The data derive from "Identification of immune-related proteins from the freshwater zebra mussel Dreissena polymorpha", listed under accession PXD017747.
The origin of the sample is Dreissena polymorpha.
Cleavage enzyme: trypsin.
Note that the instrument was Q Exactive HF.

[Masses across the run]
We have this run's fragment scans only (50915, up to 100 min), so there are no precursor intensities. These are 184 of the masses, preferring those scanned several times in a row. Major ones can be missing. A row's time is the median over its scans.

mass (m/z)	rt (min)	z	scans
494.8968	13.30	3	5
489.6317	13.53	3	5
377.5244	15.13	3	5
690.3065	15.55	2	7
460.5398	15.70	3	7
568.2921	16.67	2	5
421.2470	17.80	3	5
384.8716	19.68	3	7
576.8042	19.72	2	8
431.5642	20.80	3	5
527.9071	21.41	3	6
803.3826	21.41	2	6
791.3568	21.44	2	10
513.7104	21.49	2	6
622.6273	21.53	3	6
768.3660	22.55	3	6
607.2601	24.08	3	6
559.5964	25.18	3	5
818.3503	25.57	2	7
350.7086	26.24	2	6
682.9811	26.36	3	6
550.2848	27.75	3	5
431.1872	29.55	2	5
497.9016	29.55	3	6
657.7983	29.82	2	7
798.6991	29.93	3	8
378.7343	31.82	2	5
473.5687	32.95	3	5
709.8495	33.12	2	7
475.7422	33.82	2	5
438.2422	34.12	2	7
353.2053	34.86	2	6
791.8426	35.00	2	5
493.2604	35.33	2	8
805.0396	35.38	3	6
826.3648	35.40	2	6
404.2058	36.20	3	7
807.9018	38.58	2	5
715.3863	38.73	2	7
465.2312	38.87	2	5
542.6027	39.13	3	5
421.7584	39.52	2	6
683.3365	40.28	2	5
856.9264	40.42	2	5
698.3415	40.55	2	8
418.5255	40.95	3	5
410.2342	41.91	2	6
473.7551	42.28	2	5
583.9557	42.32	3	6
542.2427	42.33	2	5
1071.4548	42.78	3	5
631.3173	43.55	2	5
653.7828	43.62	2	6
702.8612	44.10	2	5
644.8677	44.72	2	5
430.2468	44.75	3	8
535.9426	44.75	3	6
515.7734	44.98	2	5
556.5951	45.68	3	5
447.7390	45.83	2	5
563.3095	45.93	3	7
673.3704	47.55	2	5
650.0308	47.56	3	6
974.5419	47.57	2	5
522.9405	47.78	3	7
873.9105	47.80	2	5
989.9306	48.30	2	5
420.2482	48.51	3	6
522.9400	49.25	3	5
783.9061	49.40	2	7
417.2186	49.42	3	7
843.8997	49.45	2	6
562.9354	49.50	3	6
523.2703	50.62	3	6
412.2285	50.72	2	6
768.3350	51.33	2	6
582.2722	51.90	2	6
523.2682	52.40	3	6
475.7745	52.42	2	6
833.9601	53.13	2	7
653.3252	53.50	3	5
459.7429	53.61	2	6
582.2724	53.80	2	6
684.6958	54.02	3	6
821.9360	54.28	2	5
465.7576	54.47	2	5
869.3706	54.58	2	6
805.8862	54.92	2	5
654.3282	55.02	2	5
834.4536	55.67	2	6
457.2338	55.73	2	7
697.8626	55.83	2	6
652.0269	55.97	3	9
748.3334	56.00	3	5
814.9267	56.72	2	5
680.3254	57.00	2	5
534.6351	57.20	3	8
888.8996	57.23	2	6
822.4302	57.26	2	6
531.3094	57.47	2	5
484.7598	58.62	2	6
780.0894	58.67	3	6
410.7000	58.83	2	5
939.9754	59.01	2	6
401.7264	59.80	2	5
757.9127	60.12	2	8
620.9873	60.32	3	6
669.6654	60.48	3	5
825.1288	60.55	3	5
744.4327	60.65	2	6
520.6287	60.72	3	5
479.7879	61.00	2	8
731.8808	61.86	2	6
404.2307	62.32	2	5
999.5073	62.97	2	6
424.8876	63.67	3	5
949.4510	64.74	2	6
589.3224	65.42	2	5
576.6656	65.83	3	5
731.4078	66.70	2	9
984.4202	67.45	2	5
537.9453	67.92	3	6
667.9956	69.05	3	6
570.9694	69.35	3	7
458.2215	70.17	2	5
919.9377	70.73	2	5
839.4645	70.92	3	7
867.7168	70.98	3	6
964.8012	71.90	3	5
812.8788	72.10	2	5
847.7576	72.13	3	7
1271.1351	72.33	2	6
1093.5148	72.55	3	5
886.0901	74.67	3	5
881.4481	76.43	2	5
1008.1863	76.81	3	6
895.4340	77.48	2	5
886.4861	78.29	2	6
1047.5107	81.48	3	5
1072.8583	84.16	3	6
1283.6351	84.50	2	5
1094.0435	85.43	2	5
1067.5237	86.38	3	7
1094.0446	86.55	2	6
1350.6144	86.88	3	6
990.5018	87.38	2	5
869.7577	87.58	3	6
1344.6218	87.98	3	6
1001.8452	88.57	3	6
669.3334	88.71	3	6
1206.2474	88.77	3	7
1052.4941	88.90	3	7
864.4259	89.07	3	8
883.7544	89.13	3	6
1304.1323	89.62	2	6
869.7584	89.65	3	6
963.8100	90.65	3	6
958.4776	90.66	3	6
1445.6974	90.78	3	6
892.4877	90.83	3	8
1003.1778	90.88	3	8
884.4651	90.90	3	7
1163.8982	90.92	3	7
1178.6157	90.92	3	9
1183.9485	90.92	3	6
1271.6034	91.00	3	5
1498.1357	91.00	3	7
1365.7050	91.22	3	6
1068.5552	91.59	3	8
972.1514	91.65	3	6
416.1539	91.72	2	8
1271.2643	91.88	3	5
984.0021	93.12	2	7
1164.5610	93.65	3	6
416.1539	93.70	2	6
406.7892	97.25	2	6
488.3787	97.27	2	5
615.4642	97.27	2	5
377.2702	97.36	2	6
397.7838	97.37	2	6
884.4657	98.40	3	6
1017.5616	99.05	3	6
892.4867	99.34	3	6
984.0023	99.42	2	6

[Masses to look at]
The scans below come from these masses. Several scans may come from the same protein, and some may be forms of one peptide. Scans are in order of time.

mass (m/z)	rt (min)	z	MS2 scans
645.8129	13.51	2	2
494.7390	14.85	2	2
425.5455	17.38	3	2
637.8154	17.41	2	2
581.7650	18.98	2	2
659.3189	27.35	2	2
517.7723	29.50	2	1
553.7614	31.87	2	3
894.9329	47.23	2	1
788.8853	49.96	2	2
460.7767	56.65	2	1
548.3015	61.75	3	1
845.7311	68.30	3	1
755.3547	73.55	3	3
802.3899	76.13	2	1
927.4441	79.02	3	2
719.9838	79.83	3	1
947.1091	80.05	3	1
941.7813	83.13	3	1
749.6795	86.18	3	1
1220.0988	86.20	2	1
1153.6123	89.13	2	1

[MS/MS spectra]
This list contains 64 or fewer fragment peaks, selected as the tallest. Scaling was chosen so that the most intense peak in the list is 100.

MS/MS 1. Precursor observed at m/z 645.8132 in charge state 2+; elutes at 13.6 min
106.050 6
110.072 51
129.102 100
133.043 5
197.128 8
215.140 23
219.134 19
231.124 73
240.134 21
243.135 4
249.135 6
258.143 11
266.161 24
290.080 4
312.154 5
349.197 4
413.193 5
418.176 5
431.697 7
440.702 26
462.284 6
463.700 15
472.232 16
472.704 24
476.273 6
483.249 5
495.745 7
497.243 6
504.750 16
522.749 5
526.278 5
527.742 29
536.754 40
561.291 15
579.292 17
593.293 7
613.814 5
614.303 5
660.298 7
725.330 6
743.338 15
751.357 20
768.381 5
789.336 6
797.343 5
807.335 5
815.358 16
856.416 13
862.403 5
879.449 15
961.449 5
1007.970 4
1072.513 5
First choice: KHM[Oxidation]LC[Carbamidomethyl]EKEIS
P(correct): 99%
Peaks accounted for: 106.050 [y_1], 110.072 [imm H], 133.043 [imm C(cam)], 219.134 [y_2], 249.135 [b_2-NH3], 266.161 [b_2], 349.197 [b_3-CH4SO], 413.193 [b_3], 418.176 [int C[Carbamidomethyl]EK], 462.284 [b_4-CH4SO], 472.232 [b_7++], 476.273 [y_4], 526.278 [b_4], 527.742 [b_8-H2O++], 536.754 [b_8++], 593.293 [b_9++], 613.814 [precursor-CH4SO++], 751.357 [b_6-CH4SO], 797.343 [b_6-H2O], 815.358 [b_6], 879.449 [b_7-CH4SO], 1072.513 [b_8]

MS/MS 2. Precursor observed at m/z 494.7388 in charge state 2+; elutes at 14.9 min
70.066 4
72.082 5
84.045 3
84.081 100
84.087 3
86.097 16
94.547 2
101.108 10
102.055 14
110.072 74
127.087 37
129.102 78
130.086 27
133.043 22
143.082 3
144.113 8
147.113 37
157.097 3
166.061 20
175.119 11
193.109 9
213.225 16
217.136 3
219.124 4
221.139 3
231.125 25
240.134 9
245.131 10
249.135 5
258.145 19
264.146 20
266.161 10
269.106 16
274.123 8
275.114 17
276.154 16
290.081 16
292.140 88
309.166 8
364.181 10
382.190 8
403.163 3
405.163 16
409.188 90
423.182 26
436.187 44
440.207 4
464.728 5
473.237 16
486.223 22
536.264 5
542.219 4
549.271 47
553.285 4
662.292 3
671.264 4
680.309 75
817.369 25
First choice: K[Carbamyl]HMLC[Carbamidomethyl]EK
P(correct): 75%
Also possible: [Carbamyl]-KHMLC[Carbamidomethyl]EK [15%]
The fragments leave the site open.
Peaks accounted for under the best match: 84.045 [imm E-H2O], 84.081 [imm K-NH3], 86.097 [imm L/I], 101.108 [imm K], 102.055 [imm E], 110.072 [imm H], 129.102 [y_1-H2O], 130.086 [y_1-NH3], 133.043 [imm C(cam)], 144.113 [a_1], 147.113 [y_1], 217.136 [int ML-CO], 245.131 [int ML], 258.145 [y_2-H2O], 269.106 [int HM], 274.123 [int LC[Carbamidomethyl]], 276.154 [y_2], 290.081 [int C[Carbamidomethyl]E], 292.140 [b_2-NH3], 309.166 [b_2], 382.190 [int HML], 403.163 [int LC[Carbamidomethyl]E], 405.163 [int MLC[Carbamidomethyl]], 409.188 [y_6++], 423.182 [b_3-NH3], 436.187 [y_3], 440.207 [b_3], 486.223 [precursor-NH3++], 536.264 [b_4-NH3], 542.219 [int HMLC[Carbamidomethyl]], 549.271 [y_4], 553.285 [b_4], 662.292 [y_5-H2O], 680.309 [y_5], 817.369 [y_6]

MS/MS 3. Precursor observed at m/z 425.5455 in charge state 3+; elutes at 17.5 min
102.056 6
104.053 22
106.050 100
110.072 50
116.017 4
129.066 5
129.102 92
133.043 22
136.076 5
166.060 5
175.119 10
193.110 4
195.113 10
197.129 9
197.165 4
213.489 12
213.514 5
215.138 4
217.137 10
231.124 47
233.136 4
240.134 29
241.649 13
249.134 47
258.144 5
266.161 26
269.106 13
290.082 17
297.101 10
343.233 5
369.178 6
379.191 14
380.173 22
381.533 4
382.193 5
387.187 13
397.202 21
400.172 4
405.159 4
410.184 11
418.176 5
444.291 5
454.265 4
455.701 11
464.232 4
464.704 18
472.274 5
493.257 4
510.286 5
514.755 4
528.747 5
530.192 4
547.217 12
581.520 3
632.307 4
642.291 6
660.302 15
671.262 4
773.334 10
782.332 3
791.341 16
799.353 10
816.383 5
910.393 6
Against scan 1, this peptide measures about 16.00 Da lighter. Recurring here: that scan's b_2 and y_1. Moved by the same mass, divided by the ion's charge: that scan's b_3 to 397.202, b_4 to 510.286, b_6 to 799.353, b_7++ to 464.232, b_8++ to 528.747.
First choice: KHMLC[Carbamidomethyl]EKEIS
P(correct): 99%
Peaks accounted for: 102.056 [imm E], 104.053 [imm M], 106.050 [y_1], 110.072 [imm H], 133.043 [imm C(cam)], 249.134 [b_2-NH3], 266.161 [b_2], 369.178 [int EKE-H2O], 379.191 [b_3-H2O], 380.173 [b_3-NH3], 382.193 [int HML], 387.187 [int EKE], 397.202 [b_3], 405.159 [int MLC[Carbamidomethyl]], 418.176 [int C[Carbamidomethyl]EK], 464.232 [b_7++], 493.257 [b_4-NH3], 510.286 [b_4], 528.747 [b_8++], 547.217 [int C[Carbamidomethyl]EKE], 782.332 [b_6-NH3], 799.353 [b_6]

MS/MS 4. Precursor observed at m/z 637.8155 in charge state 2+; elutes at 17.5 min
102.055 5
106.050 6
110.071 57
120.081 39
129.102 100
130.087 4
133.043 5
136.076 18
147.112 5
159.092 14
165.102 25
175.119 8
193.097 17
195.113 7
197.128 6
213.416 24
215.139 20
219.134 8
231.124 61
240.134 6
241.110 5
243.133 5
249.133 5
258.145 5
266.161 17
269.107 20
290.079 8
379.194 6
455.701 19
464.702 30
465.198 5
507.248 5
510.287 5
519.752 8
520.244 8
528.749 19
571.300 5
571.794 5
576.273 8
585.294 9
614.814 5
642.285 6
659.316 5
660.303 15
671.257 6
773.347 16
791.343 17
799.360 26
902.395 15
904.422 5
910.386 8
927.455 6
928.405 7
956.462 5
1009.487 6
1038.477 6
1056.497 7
The same neutral mass as scan 3, at another charge and at about the same time. Shared peaks include that scan's b_2, b_4, b_6, b_8++ and y_1.
First choice: KHMLC[Carbamidomethyl]EKEIS
P(correct): 99%
Peaks accounted for: 102.055 [imm E], 106.050 [y_1], 110.071 [imm H], 133.043 [imm C(cam)], 219.134 [y_2], 249.133 [b_2-NH3], 266.161 [b_2], 379.194 [b_3-H2O], 510.287 [b_4], 519.752 [b_8-H2O++], 520.244 [b_8-NH3++], 528.749 [b_8++], 585.294 [b_9++], 799.360 [b_6], 927.455 [b_7], 1056.497 [b_8]

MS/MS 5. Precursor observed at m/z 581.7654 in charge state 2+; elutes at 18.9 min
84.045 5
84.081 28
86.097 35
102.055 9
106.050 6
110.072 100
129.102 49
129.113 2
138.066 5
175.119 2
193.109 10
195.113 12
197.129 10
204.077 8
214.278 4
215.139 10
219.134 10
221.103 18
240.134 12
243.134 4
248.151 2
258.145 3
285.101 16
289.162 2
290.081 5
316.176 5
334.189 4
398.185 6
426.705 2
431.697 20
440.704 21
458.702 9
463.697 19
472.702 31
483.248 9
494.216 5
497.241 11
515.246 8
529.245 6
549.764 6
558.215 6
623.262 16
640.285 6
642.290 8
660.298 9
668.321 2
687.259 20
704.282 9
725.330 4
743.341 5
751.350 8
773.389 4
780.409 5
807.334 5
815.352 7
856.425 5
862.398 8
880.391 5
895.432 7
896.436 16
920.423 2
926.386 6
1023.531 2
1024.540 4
Compared with scan 1, this peptide measures about 128.10 Da lighter. The peaks in common include scan 1's y_1 and y_2. Moved by the same mass, divided by the ion's charge: that scan's b_3 to 285.101 (b_2 here), b_4 to 398.185 (b_3 here), b_6 to 687.259 (b_5 here), b_8++ to 472.702 (b_7++ here), b_9++ to 529.245 (b_8++ here).
First choice: HM[Oxidation]LC[Carbamidomethyl]EKEIS
P(correct): 99%
Peaks accounted for: 84.045 [imm E-H2O], 84.081 [imm K-NH3], 86.097 [imm L/I], 102.055 [imm E], 106.050 [y_1], 110.072 [imm H], 219.134 [y_2], 221.103 [b_2-CH4SO], 285.101 [b_2], 334.189 [b_3-CH4SO], 398.185 [b_3], 463.697 [b_7-H2O++], 472.702 [b_7++], 494.216 [b_4-CH4SO], 529.245 [b_8++], 549.764 [precursor-CH4SO++], 558.215 [b_4], 623.262 [b_5-CH4SO], 687.259 [b_5], 815.352 [b_6], 926.386 [b_7-H2O]

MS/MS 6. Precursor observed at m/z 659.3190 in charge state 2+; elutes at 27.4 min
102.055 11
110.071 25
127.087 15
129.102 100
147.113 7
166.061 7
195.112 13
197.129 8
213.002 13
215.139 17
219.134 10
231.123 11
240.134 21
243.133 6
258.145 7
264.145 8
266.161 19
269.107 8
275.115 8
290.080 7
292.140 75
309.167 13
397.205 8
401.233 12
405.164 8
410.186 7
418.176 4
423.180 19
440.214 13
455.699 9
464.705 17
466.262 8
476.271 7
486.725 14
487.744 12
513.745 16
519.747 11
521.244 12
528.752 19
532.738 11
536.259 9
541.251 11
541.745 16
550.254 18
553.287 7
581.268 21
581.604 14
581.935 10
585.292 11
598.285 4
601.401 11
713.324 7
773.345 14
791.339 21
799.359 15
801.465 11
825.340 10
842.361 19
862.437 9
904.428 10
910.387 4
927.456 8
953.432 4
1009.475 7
Against scan 4, this peptide measures about 43.01 Da heavier. Recurring here: scan 4's y_2. Shifted by that mass, divided by the ion's charge: scan 4's b_2 to 309.167, b_4 to 553.287, b_6 to 842.361, b_8++ to 550.254.
First choice: K[Carbamyl]HMLC[Carbamidomethyl]EKEIS
P(correct): 80%
Also possible: [Carbamyl]-KHMLC[Carbamidomethyl]EKEIS [5%]; other [15%]
The fragments leave the site open.
Peaks accounted for under the best match: 102.055 [imm E], 110.071 [imm H], 219.134 [y_2], 292.140 [b_2-NH3], 309.167 [b_2], 405.164 [int MLC[Carbamidomethyl]], 418.176 [int C[Carbamidomethyl]EK], 423.180 [b_3-NH3], 440.214 [b_3], 476.271 [y_4], 536.259 [b_4-NH3], 541.251 [b_8-H2O++], 541.745 [b_8-NH3++], 550.254 [b_8++], 553.287 [b_4], 598.285 [b_9-NH3++], 713.324 [b_5], 825.340 [b_6-NH3], 842.361 [b_6], 953.432 [b_7-NH3], 1009.475 [y_8]

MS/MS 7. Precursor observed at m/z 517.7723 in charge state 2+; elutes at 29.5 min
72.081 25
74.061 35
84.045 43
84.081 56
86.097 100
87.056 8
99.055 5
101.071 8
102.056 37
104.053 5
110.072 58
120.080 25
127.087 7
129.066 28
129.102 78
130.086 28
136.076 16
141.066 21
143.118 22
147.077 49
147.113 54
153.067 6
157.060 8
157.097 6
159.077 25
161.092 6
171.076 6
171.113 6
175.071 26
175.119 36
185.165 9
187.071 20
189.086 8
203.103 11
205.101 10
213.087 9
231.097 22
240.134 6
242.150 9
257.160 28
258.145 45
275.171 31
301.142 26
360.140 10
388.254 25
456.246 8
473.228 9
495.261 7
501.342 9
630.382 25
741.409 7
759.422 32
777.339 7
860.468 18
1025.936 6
First choice: SSTEELIQK
P(correct): 99%
Peaks accounted for: 74.061 [imm T], 84.045 [imm E-H2O], 84.081 [imm K-NH3], 86.097 [imm L/I], 101.071 [imm Q], 102.056 [imm E], 129.102 [y_1-H2O], 130.086 [y_1-NH3], 147.077 [a_2], 147.113 [y_1], 157.060 [b_2-H2O], 175.071 [b_2], 257.160 [y_2-H2O], 258.145 [y_2-NH3], 275.171 [y_2], 360.140 [int TEE], 388.254 [y_3], 501.342 [y_4], 630.382 [y_5], 741.409 [y_6-H2O], 759.422 [y_6], 860.468 [y_7]

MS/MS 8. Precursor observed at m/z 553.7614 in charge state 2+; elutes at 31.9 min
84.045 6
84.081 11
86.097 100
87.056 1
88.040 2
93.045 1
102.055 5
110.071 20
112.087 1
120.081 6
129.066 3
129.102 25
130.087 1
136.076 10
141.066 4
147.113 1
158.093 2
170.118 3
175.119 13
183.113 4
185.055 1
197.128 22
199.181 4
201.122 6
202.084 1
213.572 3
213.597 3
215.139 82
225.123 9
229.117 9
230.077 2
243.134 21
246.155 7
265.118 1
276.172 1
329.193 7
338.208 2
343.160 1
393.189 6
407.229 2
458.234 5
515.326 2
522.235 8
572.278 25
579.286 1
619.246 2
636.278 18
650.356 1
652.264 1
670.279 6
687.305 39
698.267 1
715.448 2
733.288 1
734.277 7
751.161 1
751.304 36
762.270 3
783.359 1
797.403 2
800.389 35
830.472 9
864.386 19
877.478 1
First choice: ELLDNEM[Oxidation]AR
P(correct): 99%
Peaks accounted for: 84.045 [imm E-H2O], 86.097 [imm L/I], 87.056 [imm N], 88.040 [imm D], 102.055 [a_1], 112.087 [imm R-NH3], 158.093 [y_1-NH3], 175.119 [y_1], 201.122 [int LD-CO], 202.084 [int DN-CO], 215.139 [a_2], 225.123 [b_2-H2O], 229.117 [int LD], 230.077 [int DN], 243.134 [b_2], 246.155 [y_2], 329.193 [y_3-CH4SO], 338.208 [b_3-H2O], 343.160 [int LDN], 393.189 [y_3], 458.234 [y_4-CH4SO], 522.235 [y_4], 572.278 [y_5-CH4SO], 619.246 [y_5-NH3], 636.278 [y_5], 687.305 [y_6-CH4SO], 733.288 [y_6-H2O], 734.277 [y_6-NH3], 751.304 [y_6], 800.389 [y_7-CH4SO], 864.386 [y_7]

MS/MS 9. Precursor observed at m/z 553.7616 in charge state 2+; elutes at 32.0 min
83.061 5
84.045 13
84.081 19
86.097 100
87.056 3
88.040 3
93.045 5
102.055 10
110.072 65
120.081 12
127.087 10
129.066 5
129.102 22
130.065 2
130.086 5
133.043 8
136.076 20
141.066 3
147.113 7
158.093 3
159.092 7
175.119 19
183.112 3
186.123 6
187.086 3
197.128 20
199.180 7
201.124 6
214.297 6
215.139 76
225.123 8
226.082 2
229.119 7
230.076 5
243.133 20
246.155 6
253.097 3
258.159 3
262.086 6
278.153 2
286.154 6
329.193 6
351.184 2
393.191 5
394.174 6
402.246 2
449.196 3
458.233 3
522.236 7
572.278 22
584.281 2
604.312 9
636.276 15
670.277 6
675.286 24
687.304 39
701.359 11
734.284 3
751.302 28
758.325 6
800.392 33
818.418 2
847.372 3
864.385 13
The same precursor as scan 8 and at about the same time. Recurring here: that scan's b_2, y_1, y_2, y_3, y_4, y_5, y_6 and y_7.
First choice: ELLDNEM[Oxidation]AR
P(correct): 99%
Peaks accounted for: 84.045 [imm E-H2O], 86.097 [imm L/I], 87.056 [imm N], 88.040 [imm D], 102.055 [a_1], 158.093 [y_1-NH3], 175.119 [y_1], 215.139 [a_2], 225.123 [b_2-H2O], 243.133 [b_2], 246.155 [y_2], 329.193 [y_3-CH4SO], 393.191 [y_3], 458.233 [y_4-CH4SO], 522.236 [y_4], 572.278 [y_5-CH4SO], 636.276 [y_5], 687.304 [y_6-CH4SO], 734.284 [y_6-NH3], 751.302 [y_6], 800.392 [y_7-CH4SO], 864.385 [y_7]

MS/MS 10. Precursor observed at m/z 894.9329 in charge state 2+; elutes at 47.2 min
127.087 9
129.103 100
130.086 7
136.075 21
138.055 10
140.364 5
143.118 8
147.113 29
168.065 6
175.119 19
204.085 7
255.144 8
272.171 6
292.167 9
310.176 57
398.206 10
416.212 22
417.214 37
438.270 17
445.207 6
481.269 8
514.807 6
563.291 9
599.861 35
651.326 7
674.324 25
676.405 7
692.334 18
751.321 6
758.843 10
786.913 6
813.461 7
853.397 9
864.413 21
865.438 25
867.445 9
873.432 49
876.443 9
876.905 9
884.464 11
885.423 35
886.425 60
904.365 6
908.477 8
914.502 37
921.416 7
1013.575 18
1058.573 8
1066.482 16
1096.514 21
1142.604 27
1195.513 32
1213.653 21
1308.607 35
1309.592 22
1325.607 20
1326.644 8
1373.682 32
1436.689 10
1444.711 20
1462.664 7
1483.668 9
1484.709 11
First choice: no peptide assigned

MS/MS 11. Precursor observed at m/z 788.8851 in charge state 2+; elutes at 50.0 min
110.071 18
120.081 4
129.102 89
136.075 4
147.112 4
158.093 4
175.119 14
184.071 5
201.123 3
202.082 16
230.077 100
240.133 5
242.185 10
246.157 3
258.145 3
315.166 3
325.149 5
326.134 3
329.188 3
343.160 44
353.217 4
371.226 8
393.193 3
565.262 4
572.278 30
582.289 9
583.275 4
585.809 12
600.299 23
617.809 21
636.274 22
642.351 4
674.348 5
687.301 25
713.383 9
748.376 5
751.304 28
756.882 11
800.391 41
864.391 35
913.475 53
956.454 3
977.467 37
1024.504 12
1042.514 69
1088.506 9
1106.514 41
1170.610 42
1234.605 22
Against scan 9, the neutral mass is about 470.25 Da heavier. Shared peaks include scan 9's y_1, y_2, y_3, y_5, y_6 and y_7. Moved by the same mass: that scan's b_2 to 713.383 (b_6 here).
First choice: NDIKELLDNEM[Oxidation]AR
P(correct): 99%
Peaks accounted for: 158.093 [y_1-NH3], 175.119 [y_1], 202.082 [a_2], 230.077 [b_2], 240.133 [int KE-H2O], 242.185 [int IK], 246.157 [y_2], 258.145 [int KE], 315.166 [a_3], 325.149 [b_3-H2O], 326.134 [b_3-NH3], 343.160 [b_3], 353.217 [int IKE-H2O], 371.226 [int IKE], 393.193 [y_3], 572.278 [y_5-CH4SO], 582.289 [b_5-H2O], 583.275 [b_5-NH3], 585.809 [y_10-CH4SO++], 600.299 [b_5], 617.809 [y_10++], 636.274 [y_5], 642.351 [y_11-CH4SO++], 674.348 [y_11++], 687.301 [y_6-CH4SO], 713.383 [b_6], 751.304 [y_6], 756.882 [precursor-CH4SO++], 800.391 [y_7-CH4SO], 864.391 [y_7], 913.475 [y_8-CH4SO], 977.467 [y_8], 1042.514 [y_9-CH4SO], 1088.506 [y_9-H2O], 1106.514 [y_9], 1170.610 [y_10-CH4SO], 1234.605 [y_10]

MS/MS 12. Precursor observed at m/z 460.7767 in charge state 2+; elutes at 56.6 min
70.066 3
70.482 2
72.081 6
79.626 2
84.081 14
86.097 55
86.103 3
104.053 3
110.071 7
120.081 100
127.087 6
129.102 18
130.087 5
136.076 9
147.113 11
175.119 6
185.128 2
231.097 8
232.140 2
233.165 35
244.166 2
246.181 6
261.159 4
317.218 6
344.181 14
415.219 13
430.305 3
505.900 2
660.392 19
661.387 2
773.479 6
First choice: FLTELAVK
P(correct): 99%
Peaks accounted for: 72.081 [imm V], 84.081 [imm K-NH3], 86.097 [imm L/I], 120.081 [imm F], 129.102 [y_1-H2O], 130.087 [y_1-NH3], 147.113 [y_1], 185.128 [int LA], 231.097 [int TE], 233.165 [a_2], 246.181 [y_2], 261.159 [b_2], 317.218 [y_3], 344.181 [int LTE], 415.219 [int TELA], 430.305 [y_4], 660.392 [y_6], 773.479 [y_7]

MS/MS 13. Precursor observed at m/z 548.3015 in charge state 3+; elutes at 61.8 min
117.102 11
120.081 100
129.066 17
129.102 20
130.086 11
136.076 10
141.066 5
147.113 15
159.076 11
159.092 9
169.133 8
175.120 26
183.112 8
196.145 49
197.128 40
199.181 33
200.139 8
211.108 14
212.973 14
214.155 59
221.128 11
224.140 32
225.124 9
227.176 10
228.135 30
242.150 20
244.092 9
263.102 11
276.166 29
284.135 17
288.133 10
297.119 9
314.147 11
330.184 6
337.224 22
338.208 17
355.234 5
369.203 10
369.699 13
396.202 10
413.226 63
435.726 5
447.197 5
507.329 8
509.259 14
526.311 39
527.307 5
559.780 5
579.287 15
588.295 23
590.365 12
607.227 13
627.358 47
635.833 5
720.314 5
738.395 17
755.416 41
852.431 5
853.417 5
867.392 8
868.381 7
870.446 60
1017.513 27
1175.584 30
First choice: QILLGTFDQTIHTR
P(correct): 99%
Peaks accounted for: 120.081 [imm F], 141.066 [int GT-H2O], 159.076 [int GT], 175.120 [y_1], 199.181 [int IL-CO], 214.155 [a_2], 224.140 [b_2-H2O], 225.124 [b_2-NH3], 227.176 [int IL], 242.150 [b_2], 244.092 [int DQ], 263.102 [int FD], 276.166 [y_2], 337.224 [b_3-H2O], 338.208 [b_3-NH3], 355.234 [b_3], 369.203 [y_6-H2O++], 369.699 [y_6-NH3++], 396.202 [y_3-NH3], 413.226 [y_3], 435.726 [y_7++], 507.329 [b_5-H2O], 509.259 [y_8++], 526.311 [y_4], 559.780 [y_9++], 579.287 [y_10-H2O++], 588.295 [y_10++], 627.358 [y_5], 635.833 [y_11-H2O++], 738.395 [y_6-NH3], 755.416 [y_6], 852.431 [y_7-H2O], 853.417 [y_7-NH3], 870.446 [y_7], 1017.513 [y_8], 1175.584 [y_10]
Probably co-isolated: INFLC[Carbamidomethyl]YHAG [z=2] - 228.135 [b_2], 284.135 [y_3], 447.197 [y_4], 607.227 [y_5], 720.314 [y_6]

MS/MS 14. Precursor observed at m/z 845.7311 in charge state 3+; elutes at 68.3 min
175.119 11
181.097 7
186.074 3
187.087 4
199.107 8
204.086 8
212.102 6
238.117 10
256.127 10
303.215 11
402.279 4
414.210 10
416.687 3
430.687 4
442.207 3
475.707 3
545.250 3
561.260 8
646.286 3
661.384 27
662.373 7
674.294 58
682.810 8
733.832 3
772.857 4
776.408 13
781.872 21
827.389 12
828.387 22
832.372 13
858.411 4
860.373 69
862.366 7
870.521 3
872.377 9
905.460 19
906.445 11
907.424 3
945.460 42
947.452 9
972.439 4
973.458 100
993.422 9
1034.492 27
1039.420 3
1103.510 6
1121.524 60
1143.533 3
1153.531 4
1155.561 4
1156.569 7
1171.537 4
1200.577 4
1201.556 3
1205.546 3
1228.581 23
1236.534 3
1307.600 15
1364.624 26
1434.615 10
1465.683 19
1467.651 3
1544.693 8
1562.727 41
First choice: DRC[Carbamidomethyl]LEWLPTGWSEEDC[Carbamidomethyl]VVRK
P(correct): 99%
Peaks accounted for: 181.097 [int PT-H2O], 199.107 [int PT], 238.117 [int PTG-H2O], 256.127 [int PTG], 303.215 [y_2], 402.279 [y_3], 430.687 [b_6++], 442.207 [int PTGW], 545.250 [b_4], 561.260 [y_9++], 661.384 [y_5], 674.294 [b_5], 682.810 [y_11++], 772.857 [y_13-H2O++], 776.408 [y_6], 781.872 [y_13++], 832.372 [a_6], 860.373 [b_6], 905.460 [y_7], 945.460 [a_7], 973.458 [b_7], 1034.492 [y_8], 1103.510 [y_9-H2O], 1121.524 [y_9], 1153.531 [b_9-H2O], 1171.537 [b_9], 1200.577 [a_10], 1201.556 [y_19-H2O++], 1228.581 [b_10], 1307.600 [y_10], 1364.624 [y_11], 1465.683 [y_12], 1544.693 [y_13-H2O], 1562.727 [y_13]

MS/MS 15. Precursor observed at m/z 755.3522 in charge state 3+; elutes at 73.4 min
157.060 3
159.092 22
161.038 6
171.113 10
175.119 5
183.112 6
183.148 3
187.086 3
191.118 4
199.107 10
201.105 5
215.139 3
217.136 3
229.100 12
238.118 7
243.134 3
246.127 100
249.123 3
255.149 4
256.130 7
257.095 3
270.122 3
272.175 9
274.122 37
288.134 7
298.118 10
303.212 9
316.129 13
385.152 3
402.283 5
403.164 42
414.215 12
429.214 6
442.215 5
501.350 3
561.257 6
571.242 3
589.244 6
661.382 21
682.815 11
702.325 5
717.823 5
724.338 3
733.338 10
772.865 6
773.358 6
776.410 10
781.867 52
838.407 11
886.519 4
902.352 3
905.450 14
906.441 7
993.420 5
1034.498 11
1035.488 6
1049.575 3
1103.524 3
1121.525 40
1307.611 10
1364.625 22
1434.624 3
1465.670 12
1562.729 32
Against scan 14, this peptide measures about 271.14 Da lighter. Recurring here: that scan's y_8, y_9, y_10, y_11, y_11++, y_12, y_13 and y_13++. Shifted by that mass: that scan's b_5 to 403.164 (b_3 here), b_6 to 589.244 (b_4 here), b_7 to 702.325 (b_5 here).
First choice: C[Carbamidomethyl]LEWLPTGWSEEDC[Carbamidomethyl]VVRK
P(correct): 99%
Peaks accounted for: 159.092 [imm W], 171.113 [int PT-CO], 199.107 [int PT], 215.139 [int LE-CO], 238.118 [int PTG-H2O], 243.134 [int LE], 246.127 [a_2], 256.130 [int PTG], 274.122 [b_2], 288.134 [int EW-CO], 298.118 [int EW-H2O], 303.212 [y_2], 316.129 [int EW], 385.152 [b_3-H2O], 402.283 [y_3], 403.164 [b_3], 429.214 [int LEW], 501.350 [y_4], 589.244 [b_4], 661.382 [y_5], 682.815 [y_11++], 702.325 [b_5], 724.338 [y_12-H2O++], 733.338 [y_12++], 772.865 [y_13-H2O++], 773.358 [y_13-NH3++], 776.410 [y_6], 781.867 [y_13++], 838.407 [y_14++], 905.450 [y_7], 1034.498 [y_8], 1103.524 [y_9-H2O], 1121.525 [y_9], 1307.611 [y_10], 1364.625 [y_11], 1465.670 [y_12], 1562.729 [y_13]

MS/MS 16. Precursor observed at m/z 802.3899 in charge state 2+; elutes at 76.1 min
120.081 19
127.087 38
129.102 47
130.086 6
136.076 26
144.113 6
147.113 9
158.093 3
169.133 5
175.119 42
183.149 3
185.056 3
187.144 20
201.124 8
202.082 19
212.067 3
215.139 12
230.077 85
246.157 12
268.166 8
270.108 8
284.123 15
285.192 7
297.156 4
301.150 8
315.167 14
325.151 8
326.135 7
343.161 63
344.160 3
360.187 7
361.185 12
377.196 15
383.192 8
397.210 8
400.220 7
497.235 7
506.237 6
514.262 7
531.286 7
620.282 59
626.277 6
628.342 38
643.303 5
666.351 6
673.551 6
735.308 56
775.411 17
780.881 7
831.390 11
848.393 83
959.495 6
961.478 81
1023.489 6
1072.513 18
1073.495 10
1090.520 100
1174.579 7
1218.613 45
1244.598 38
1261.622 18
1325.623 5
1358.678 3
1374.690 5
Compared with scan 11, the neutral mass is about 27.01 Da heavier. Shared peaks include that scan's b_2, b_3, y_1 and y_2. Shifted by that mass: scan 11's y_10 to 1261.622.
First choice: NDIK[Carbamyl]ELLDNEMAR
P(correct): 90%
Peaks accounted for: 158.093 [y_1-NH3], 175.119 [y_1], 202.082 [a_2], 212.067 [b_2-H2O], 230.077 [b_2], 246.157 [y_2], 285.192 [int IK[Carbamyl]], 301.150 [int K[Carbamyl]E], 315.167 [a_3], 325.151 [b_3-H2O], 326.135 [b_3-NH3], 343.161 [b_3], 377.196 [y_3], 400.220 [int DIK[Carbamyl]], 497.235 [b_4-NH3], 506.237 [y_4], 514.262 [b_4], 620.282 [y_5], 626.277 [b_5-NH3], 643.303 [b_5], 735.308 [y_6], 848.393 [y_7], 961.478 [y_8], 1072.513 [y_9-H2O], 1073.495 [y_9-NH3], 1090.520 [y_9], 1244.598 [y_10-NH3], 1261.622 [y_10]

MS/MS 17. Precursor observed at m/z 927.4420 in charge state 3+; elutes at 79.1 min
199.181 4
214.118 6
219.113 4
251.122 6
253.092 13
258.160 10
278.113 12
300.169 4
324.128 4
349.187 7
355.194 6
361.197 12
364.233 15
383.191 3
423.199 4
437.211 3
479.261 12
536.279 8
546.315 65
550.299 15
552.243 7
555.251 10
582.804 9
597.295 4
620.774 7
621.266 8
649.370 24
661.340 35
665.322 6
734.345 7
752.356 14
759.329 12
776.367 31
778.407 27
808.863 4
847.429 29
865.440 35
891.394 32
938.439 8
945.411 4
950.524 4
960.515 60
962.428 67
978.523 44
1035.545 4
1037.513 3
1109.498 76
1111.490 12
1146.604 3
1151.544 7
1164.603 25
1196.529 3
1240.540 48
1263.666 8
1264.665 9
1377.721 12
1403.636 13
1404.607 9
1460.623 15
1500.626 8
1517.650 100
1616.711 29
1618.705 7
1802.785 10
First choice: ILHDAVESLWVGGYMFADDDGKWR
P(correct): 99%
Peaks accounted for: 199.181 [a_2], 214.118 [int VGG], 219.113 [int FA], 253.092 [int HD], 278.113 [int GGY], 300.169 [int LW], 324.128 [int HDA], 361.197 [y_2], 364.233 [b_3], 423.199 [int HDAV], 437.211 [int LHDA], 479.261 [b_4], 546.315 [y_4], 550.299 [b_5], 555.251 [y_9++], 582.804 [b_10++], 620.774 [y_10++], 649.370 [b_6], 661.340 [y_5], 759.329 [y_13++], 776.367 [y_6], 778.407 [b_7], 808.863 [y_14++], 847.429 [b_8-H2O], 865.440 [b_8], 891.394 [y_7], 945.411 [y_8-NH3], 950.524 [a_9], 960.515 [b_9-H2O], 962.428 [y_8], 978.523 [b_9], 1109.498 [y_9], 1146.604 [b_10-H2O], 1164.603 [b_10], 1240.540 [y_10], 1263.666 [b_11], 1264.665 [b_11 13C], 1377.721 [b_13], 1460.623 [y_12], 1500.626 [y_13-NH3], 1517.650 [y_13], 1616.711 [y_14], 1802.785 [y_15]

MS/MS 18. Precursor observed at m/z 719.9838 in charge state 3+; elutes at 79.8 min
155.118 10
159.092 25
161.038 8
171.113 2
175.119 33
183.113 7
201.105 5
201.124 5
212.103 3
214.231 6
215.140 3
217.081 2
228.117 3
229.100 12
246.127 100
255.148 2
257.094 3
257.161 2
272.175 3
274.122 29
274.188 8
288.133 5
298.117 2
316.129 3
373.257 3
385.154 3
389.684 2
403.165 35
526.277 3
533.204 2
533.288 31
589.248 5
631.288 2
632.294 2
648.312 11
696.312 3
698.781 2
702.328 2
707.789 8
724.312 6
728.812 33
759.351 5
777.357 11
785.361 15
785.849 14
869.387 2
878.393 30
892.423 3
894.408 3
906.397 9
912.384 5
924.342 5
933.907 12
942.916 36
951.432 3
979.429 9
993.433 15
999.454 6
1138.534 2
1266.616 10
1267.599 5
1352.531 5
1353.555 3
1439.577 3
First choice: no reliable match

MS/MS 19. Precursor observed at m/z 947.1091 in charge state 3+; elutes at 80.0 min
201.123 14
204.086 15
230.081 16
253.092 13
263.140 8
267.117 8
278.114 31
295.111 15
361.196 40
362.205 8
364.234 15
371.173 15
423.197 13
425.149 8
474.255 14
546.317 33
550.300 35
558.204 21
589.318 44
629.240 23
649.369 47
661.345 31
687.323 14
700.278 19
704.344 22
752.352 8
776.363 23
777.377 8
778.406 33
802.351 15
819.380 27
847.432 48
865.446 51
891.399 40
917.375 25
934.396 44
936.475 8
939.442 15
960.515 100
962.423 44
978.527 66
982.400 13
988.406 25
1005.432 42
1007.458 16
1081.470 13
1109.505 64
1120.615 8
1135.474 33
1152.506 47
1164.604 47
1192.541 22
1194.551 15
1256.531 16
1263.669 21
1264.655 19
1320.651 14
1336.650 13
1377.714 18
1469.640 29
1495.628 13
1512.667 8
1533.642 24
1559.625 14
First choice: unassigned

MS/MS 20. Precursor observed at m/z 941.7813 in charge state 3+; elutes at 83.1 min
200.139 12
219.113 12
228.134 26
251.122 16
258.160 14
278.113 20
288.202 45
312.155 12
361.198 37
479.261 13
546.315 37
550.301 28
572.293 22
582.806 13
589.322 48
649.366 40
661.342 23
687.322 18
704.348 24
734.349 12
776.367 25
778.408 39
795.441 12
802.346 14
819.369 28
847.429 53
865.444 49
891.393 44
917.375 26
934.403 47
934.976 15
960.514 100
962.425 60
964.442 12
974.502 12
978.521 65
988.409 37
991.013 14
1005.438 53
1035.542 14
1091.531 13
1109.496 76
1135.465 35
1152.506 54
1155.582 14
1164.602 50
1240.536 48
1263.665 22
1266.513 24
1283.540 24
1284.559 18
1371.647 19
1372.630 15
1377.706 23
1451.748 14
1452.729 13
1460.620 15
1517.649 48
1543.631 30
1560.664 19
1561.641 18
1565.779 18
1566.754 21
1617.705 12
Relative to scan 17, this peptide measures about 43.02 Da heavier. The peaks in common include that scan's b_7, b_8, b_9, b_10, b_10++, b_11, b_13 and y_2. Moved by the same mass: scan 17's y_4 to 589.322, y_5 to 704.348, y_6 to 819.369, y_7 to 934.403, y_8 to 1005.438.
First choice: ILHDAVESLWVGGYMFADDDGK[Carbamyl]WR
P(correct): 90%
Peaks accounted for: 219.113 [int FA], 278.113 [int GGY], 361.198 [y_2], 479.261 [b_4], 550.301 [b_5], 572.293 [y_4-NH3], 582.806 [b_10++], 589.322 [y_4], 649.366 [b_6], 687.322 [y_5-NH3], 704.348 [y_5], 778.408 [b_7], 802.346 [y_6-NH3], 819.369 [y_6], 847.429 [b_8-H2O], 865.444 [b_8], 917.375 [y_7-NH3], 934.403 [y_7], 960.514 [b_9-H2O], 978.521 [b_9], 988.409 [y_8-NH3], 1005.438 [y_8], 1135.465 [y_9-NH3], 1152.506 [y_9], 1164.602 [b_10], 1263.665 [b_11], 1266.513 [y_10-NH3], 1283.540 [y_10], 1377.706 [b_13], 1543.631 [y_13-NH3], 1560.664 [y_13]

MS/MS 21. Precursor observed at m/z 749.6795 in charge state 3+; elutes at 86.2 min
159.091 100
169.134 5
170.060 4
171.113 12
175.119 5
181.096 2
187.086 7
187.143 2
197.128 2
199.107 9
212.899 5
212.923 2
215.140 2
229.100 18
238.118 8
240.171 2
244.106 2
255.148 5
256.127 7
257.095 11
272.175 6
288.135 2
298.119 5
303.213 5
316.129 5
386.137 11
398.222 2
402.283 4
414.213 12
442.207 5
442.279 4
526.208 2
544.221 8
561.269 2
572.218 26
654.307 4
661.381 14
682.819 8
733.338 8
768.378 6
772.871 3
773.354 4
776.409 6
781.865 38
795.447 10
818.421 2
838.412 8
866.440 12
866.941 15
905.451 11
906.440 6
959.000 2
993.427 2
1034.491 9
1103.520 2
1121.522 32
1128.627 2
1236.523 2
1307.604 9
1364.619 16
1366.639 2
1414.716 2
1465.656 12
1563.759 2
Compared with scan 15, this peptide measures about 17.02 Da lighter. Shared peaks include that scan's y_9, y_10, y_11, y_11++, y_12, y_12++, y_13++ and y_14++. Shifted by that mass: that scan's b_3 to 386.137, b_4 to 572.218.
First choice: C[Pyro-carbamidomethyl]LEWLPTGWSEEDC[Carbamidomethyl]VVRK
P(correct): 75%
Also possible: other [25%]
Peaks accounted for: 159.091 [imm W], 171.113 [int PT-CO], 181.096 [int PT-H2O], 199.107 [int PT], 229.100 [a_2], 238.118 [int PTG-H2O], 244.106 [int GW], 256.127 [int PTG], 257.095 [b_2], 288.135 [int EW-CO], 298.119 [int EW-H2O], 303.213 [y_2], 316.129 [int EW], 386.137 [b_3], 402.283 [y_3], 442.207 [int PTGW], 544.221 [a_4], 561.269 [y_9++], 572.218 [b_4], 654.307 [y_10++], 661.381 [y_5], 682.819 [y_11++], 733.338 [y_12++], 772.871 [y_13-H2O++], 773.354 [y_13-NH3++], 776.409 [y_6], 781.865 [y_13++], 838.412 [y_14++], 905.451 [y_7], 1034.491 [y_8], 1103.520 [y_9-H2O], 1121.522 [y_9], 1307.604 [y_10], 1364.619 [y_11], 1465.656 [y_12]

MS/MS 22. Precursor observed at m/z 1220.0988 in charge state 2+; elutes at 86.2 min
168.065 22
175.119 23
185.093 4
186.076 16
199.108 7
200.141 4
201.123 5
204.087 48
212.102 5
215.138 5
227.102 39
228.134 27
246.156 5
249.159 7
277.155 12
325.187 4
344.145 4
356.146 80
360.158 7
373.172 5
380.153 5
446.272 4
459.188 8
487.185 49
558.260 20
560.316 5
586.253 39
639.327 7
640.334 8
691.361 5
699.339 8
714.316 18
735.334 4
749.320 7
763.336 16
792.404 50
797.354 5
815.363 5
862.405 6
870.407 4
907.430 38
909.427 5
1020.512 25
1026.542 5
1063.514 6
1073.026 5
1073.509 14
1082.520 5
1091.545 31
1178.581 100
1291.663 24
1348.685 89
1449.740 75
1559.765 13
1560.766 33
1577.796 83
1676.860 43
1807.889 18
First choice: IYPEEMVQTGISAIDTMNSIAR
P(correct): 99%
Peaks accounted for: 175.119 [y_1], 199.108 [int PE-CO], 200.141 [int VQ-CO], 201.123 [int IS], 227.102 [int PE], 228.134 [int VQ], 246.156 [y_2], 249.159 [a_2], 277.155 [b_2], 356.146 [int PEE], 360.158 [int EMV], 446.272 [y_4], 487.185 [int PEEM], 560.316 [y_5], 586.253 [int PEEMV], 691.361 [y_6], 714.316 [int PEEMVQ], 735.334 [a_6], 763.336 [b_6], 792.404 [y_7], 862.405 [b_7], 907.430 [y_8], 1020.512 [y_9], 1073.026 [y_20-H2O++], 1073.509 [b_9-H2O], 1091.545 [y_10], 1178.581 [y_11], 1291.663 [y_12], 1348.685 [y_13], 1449.740 [y_14], 1559.765 [y_15-H2O], 1560.766 [y_15-NH3], 1577.796 [y_15], 1676.860 [y_16], 1807.889 [y_17]

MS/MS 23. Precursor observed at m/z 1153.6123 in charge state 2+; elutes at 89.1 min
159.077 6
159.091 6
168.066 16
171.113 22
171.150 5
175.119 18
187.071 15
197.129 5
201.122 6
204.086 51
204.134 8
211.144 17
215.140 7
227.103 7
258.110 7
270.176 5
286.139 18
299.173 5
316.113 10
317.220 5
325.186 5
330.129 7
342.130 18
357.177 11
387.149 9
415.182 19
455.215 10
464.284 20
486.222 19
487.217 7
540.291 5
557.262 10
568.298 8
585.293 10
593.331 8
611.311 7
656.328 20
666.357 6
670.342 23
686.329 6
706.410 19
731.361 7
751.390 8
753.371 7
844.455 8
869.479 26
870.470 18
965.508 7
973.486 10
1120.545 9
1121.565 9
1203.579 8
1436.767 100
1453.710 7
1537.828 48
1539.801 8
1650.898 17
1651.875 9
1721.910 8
First choice: AVVGEEALTPEDLLYLEFLGK
P(correct): 99%
Peaks accounted for: 159.077 [int GE-CO], 171.113 [b_2], 187.071 [int GE], 197.129 [int LT-H2O], 204.134 [y_2], 215.140 [int LT], 227.103 [int PE], 270.176 [b_3], 286.139 [int VGE], 316.113 [int GEE], 317.220 [y_3], 330.129 [int EEA], 342.130 [int PED], 387.149 [int GEEA], 415.182 [int VGEE], 455.215 [int PEDL], 464.284 [y_4], 568.298 [int PEDLL], 585.293 [b_6], 593.331 [y_5], 656.328 [b_7], 706.410 [y_6], 731.361 [int PEDLLY], 751.390 [b_8-H2O], 869.479 [y_7], 870.470 [b_9], 1436.767 [y_12], 1537.828 [y_13], 1650.898 [y_14], 1721.910 [y_15]

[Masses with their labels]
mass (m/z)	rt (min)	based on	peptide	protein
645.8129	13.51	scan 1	KHM[Oxidation]LC[Carbamidomethyl]EKEIS	C-type lectin domain-containing protein (A0A9D4GPR0)
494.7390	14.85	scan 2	K[Carbamyl]HMLC[Carbamidomethyl]EK (site uncertain)	C-type lectin domain-containing protein (A0A9D4GPR0)
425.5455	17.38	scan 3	KHMLC[Carbamidomethyl]EKEIS	C-type lectin domain-containing protein (A0A9D4GPR0)
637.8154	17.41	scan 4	KHMLC[Carbamidomethyl]EKEIS	C-type lectin domain-containing protein (A0A9D4GPR0)
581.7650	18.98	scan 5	HM[Oxidation]LC[Carbamidomethyl]EKEIS	C-type lectin domain-containing protein (A0A9D4GPR0)
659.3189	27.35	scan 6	K[Carbamyl]HMLC[Carbamidomethyl]EKEIS (site uncertain)	C-type lectin domain-containing protein (A0A9D4GPR0)
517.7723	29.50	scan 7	SSTEELIQK	Peptidase M3A/M3B catalytic domain-containing protein (A0A9D4G236)
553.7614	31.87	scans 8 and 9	ELLDNEM[Oxidation]AR	C-type lectin domain-containing protein (A0A9D4GPR0)
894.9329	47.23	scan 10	unknown	-
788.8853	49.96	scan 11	NDIKELLDNEM[Oxidation]AR	C-type lectin domain-containing protein (A0A9D4GPR0)
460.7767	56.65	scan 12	FLTELAVK	Peptidase M3A/M3B catalytic domain-containing protein (A0A9D4G236)
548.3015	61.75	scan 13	QILLGTFDQTIHTR	Peptidase M3A/M3B catalytic domain-containing protein (A0A9D4G236)
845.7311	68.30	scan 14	DRC[Carbamidomethyl]LEWLPTGWSEEDC[Carbamidomethyl]VVRK	C-type lectin domain-containing protein (A0A9D4GPR0)
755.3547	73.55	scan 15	C[Carbamidomethyl]LEWLPTGWSEEDC[Carbamidomethyl]VVRK	C-type lectin domain-containing protein (A0A9D4GPR0)
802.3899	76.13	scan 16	NDIK[Carbamyl]ELLDNEMAR	C-type lectin domain-containing protein (A0A9D4GPR0)
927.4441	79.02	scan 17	ILHDAVESLWVGGYMFADDDGKWR	C-type lectin domain-containing protein (A0A9D4GPR0)
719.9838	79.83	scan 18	unknown	-
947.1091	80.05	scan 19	unknown	-
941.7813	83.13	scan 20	ILHDAVESLWVGGYMFADDDGK[Carbamyl]WR	C-type lectin domain-containing protein (A0A9D4GPR0)
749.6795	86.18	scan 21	C[Pyro-carbamidomethyl]LEWLPTGWSEEDC[Carbamidomethyl]VVRK (uncertain)	C-type lectin domain-containing protein (A0A9D4GPR0), if the peptide is right
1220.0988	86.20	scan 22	IYPEEMVQTGISAIDTMNSIAR	Vacuolar proton pump subunit B (A0A9D4EXM6)
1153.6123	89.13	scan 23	AVVGEEALTPEDLLYLEFLGK	Vacuolar proton pump subunit B (A0A9D4EXM6)

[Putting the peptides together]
- Scans 1, 2, 3, 4, 5, 6, 8, 9, 11, 14, 15, 16, 17 and 20: 8 peptides of C-type lectin domain-containing protein (DPMN_120868, A0A9D4GPR0). These scans cover residues 129-165 and 190-218 of its 218 residues. Scan 21 may belong here too.
- Scans 7, 12 and 13: 3 peptides of Peptidase M3A/M3B catalytic domain-containing protein (DPMN_137529, A0A9D4G236). These scans cover residues 20-28, 278-285 and 538-551 of its 667 residues.
- Scans 22 and 23: 2 peptides of Vacuolar proton pump subunit B (DPMN_165853, A0A9D4EXM6). These scans cover residues 156-177 and 430-450 of its 522 residues.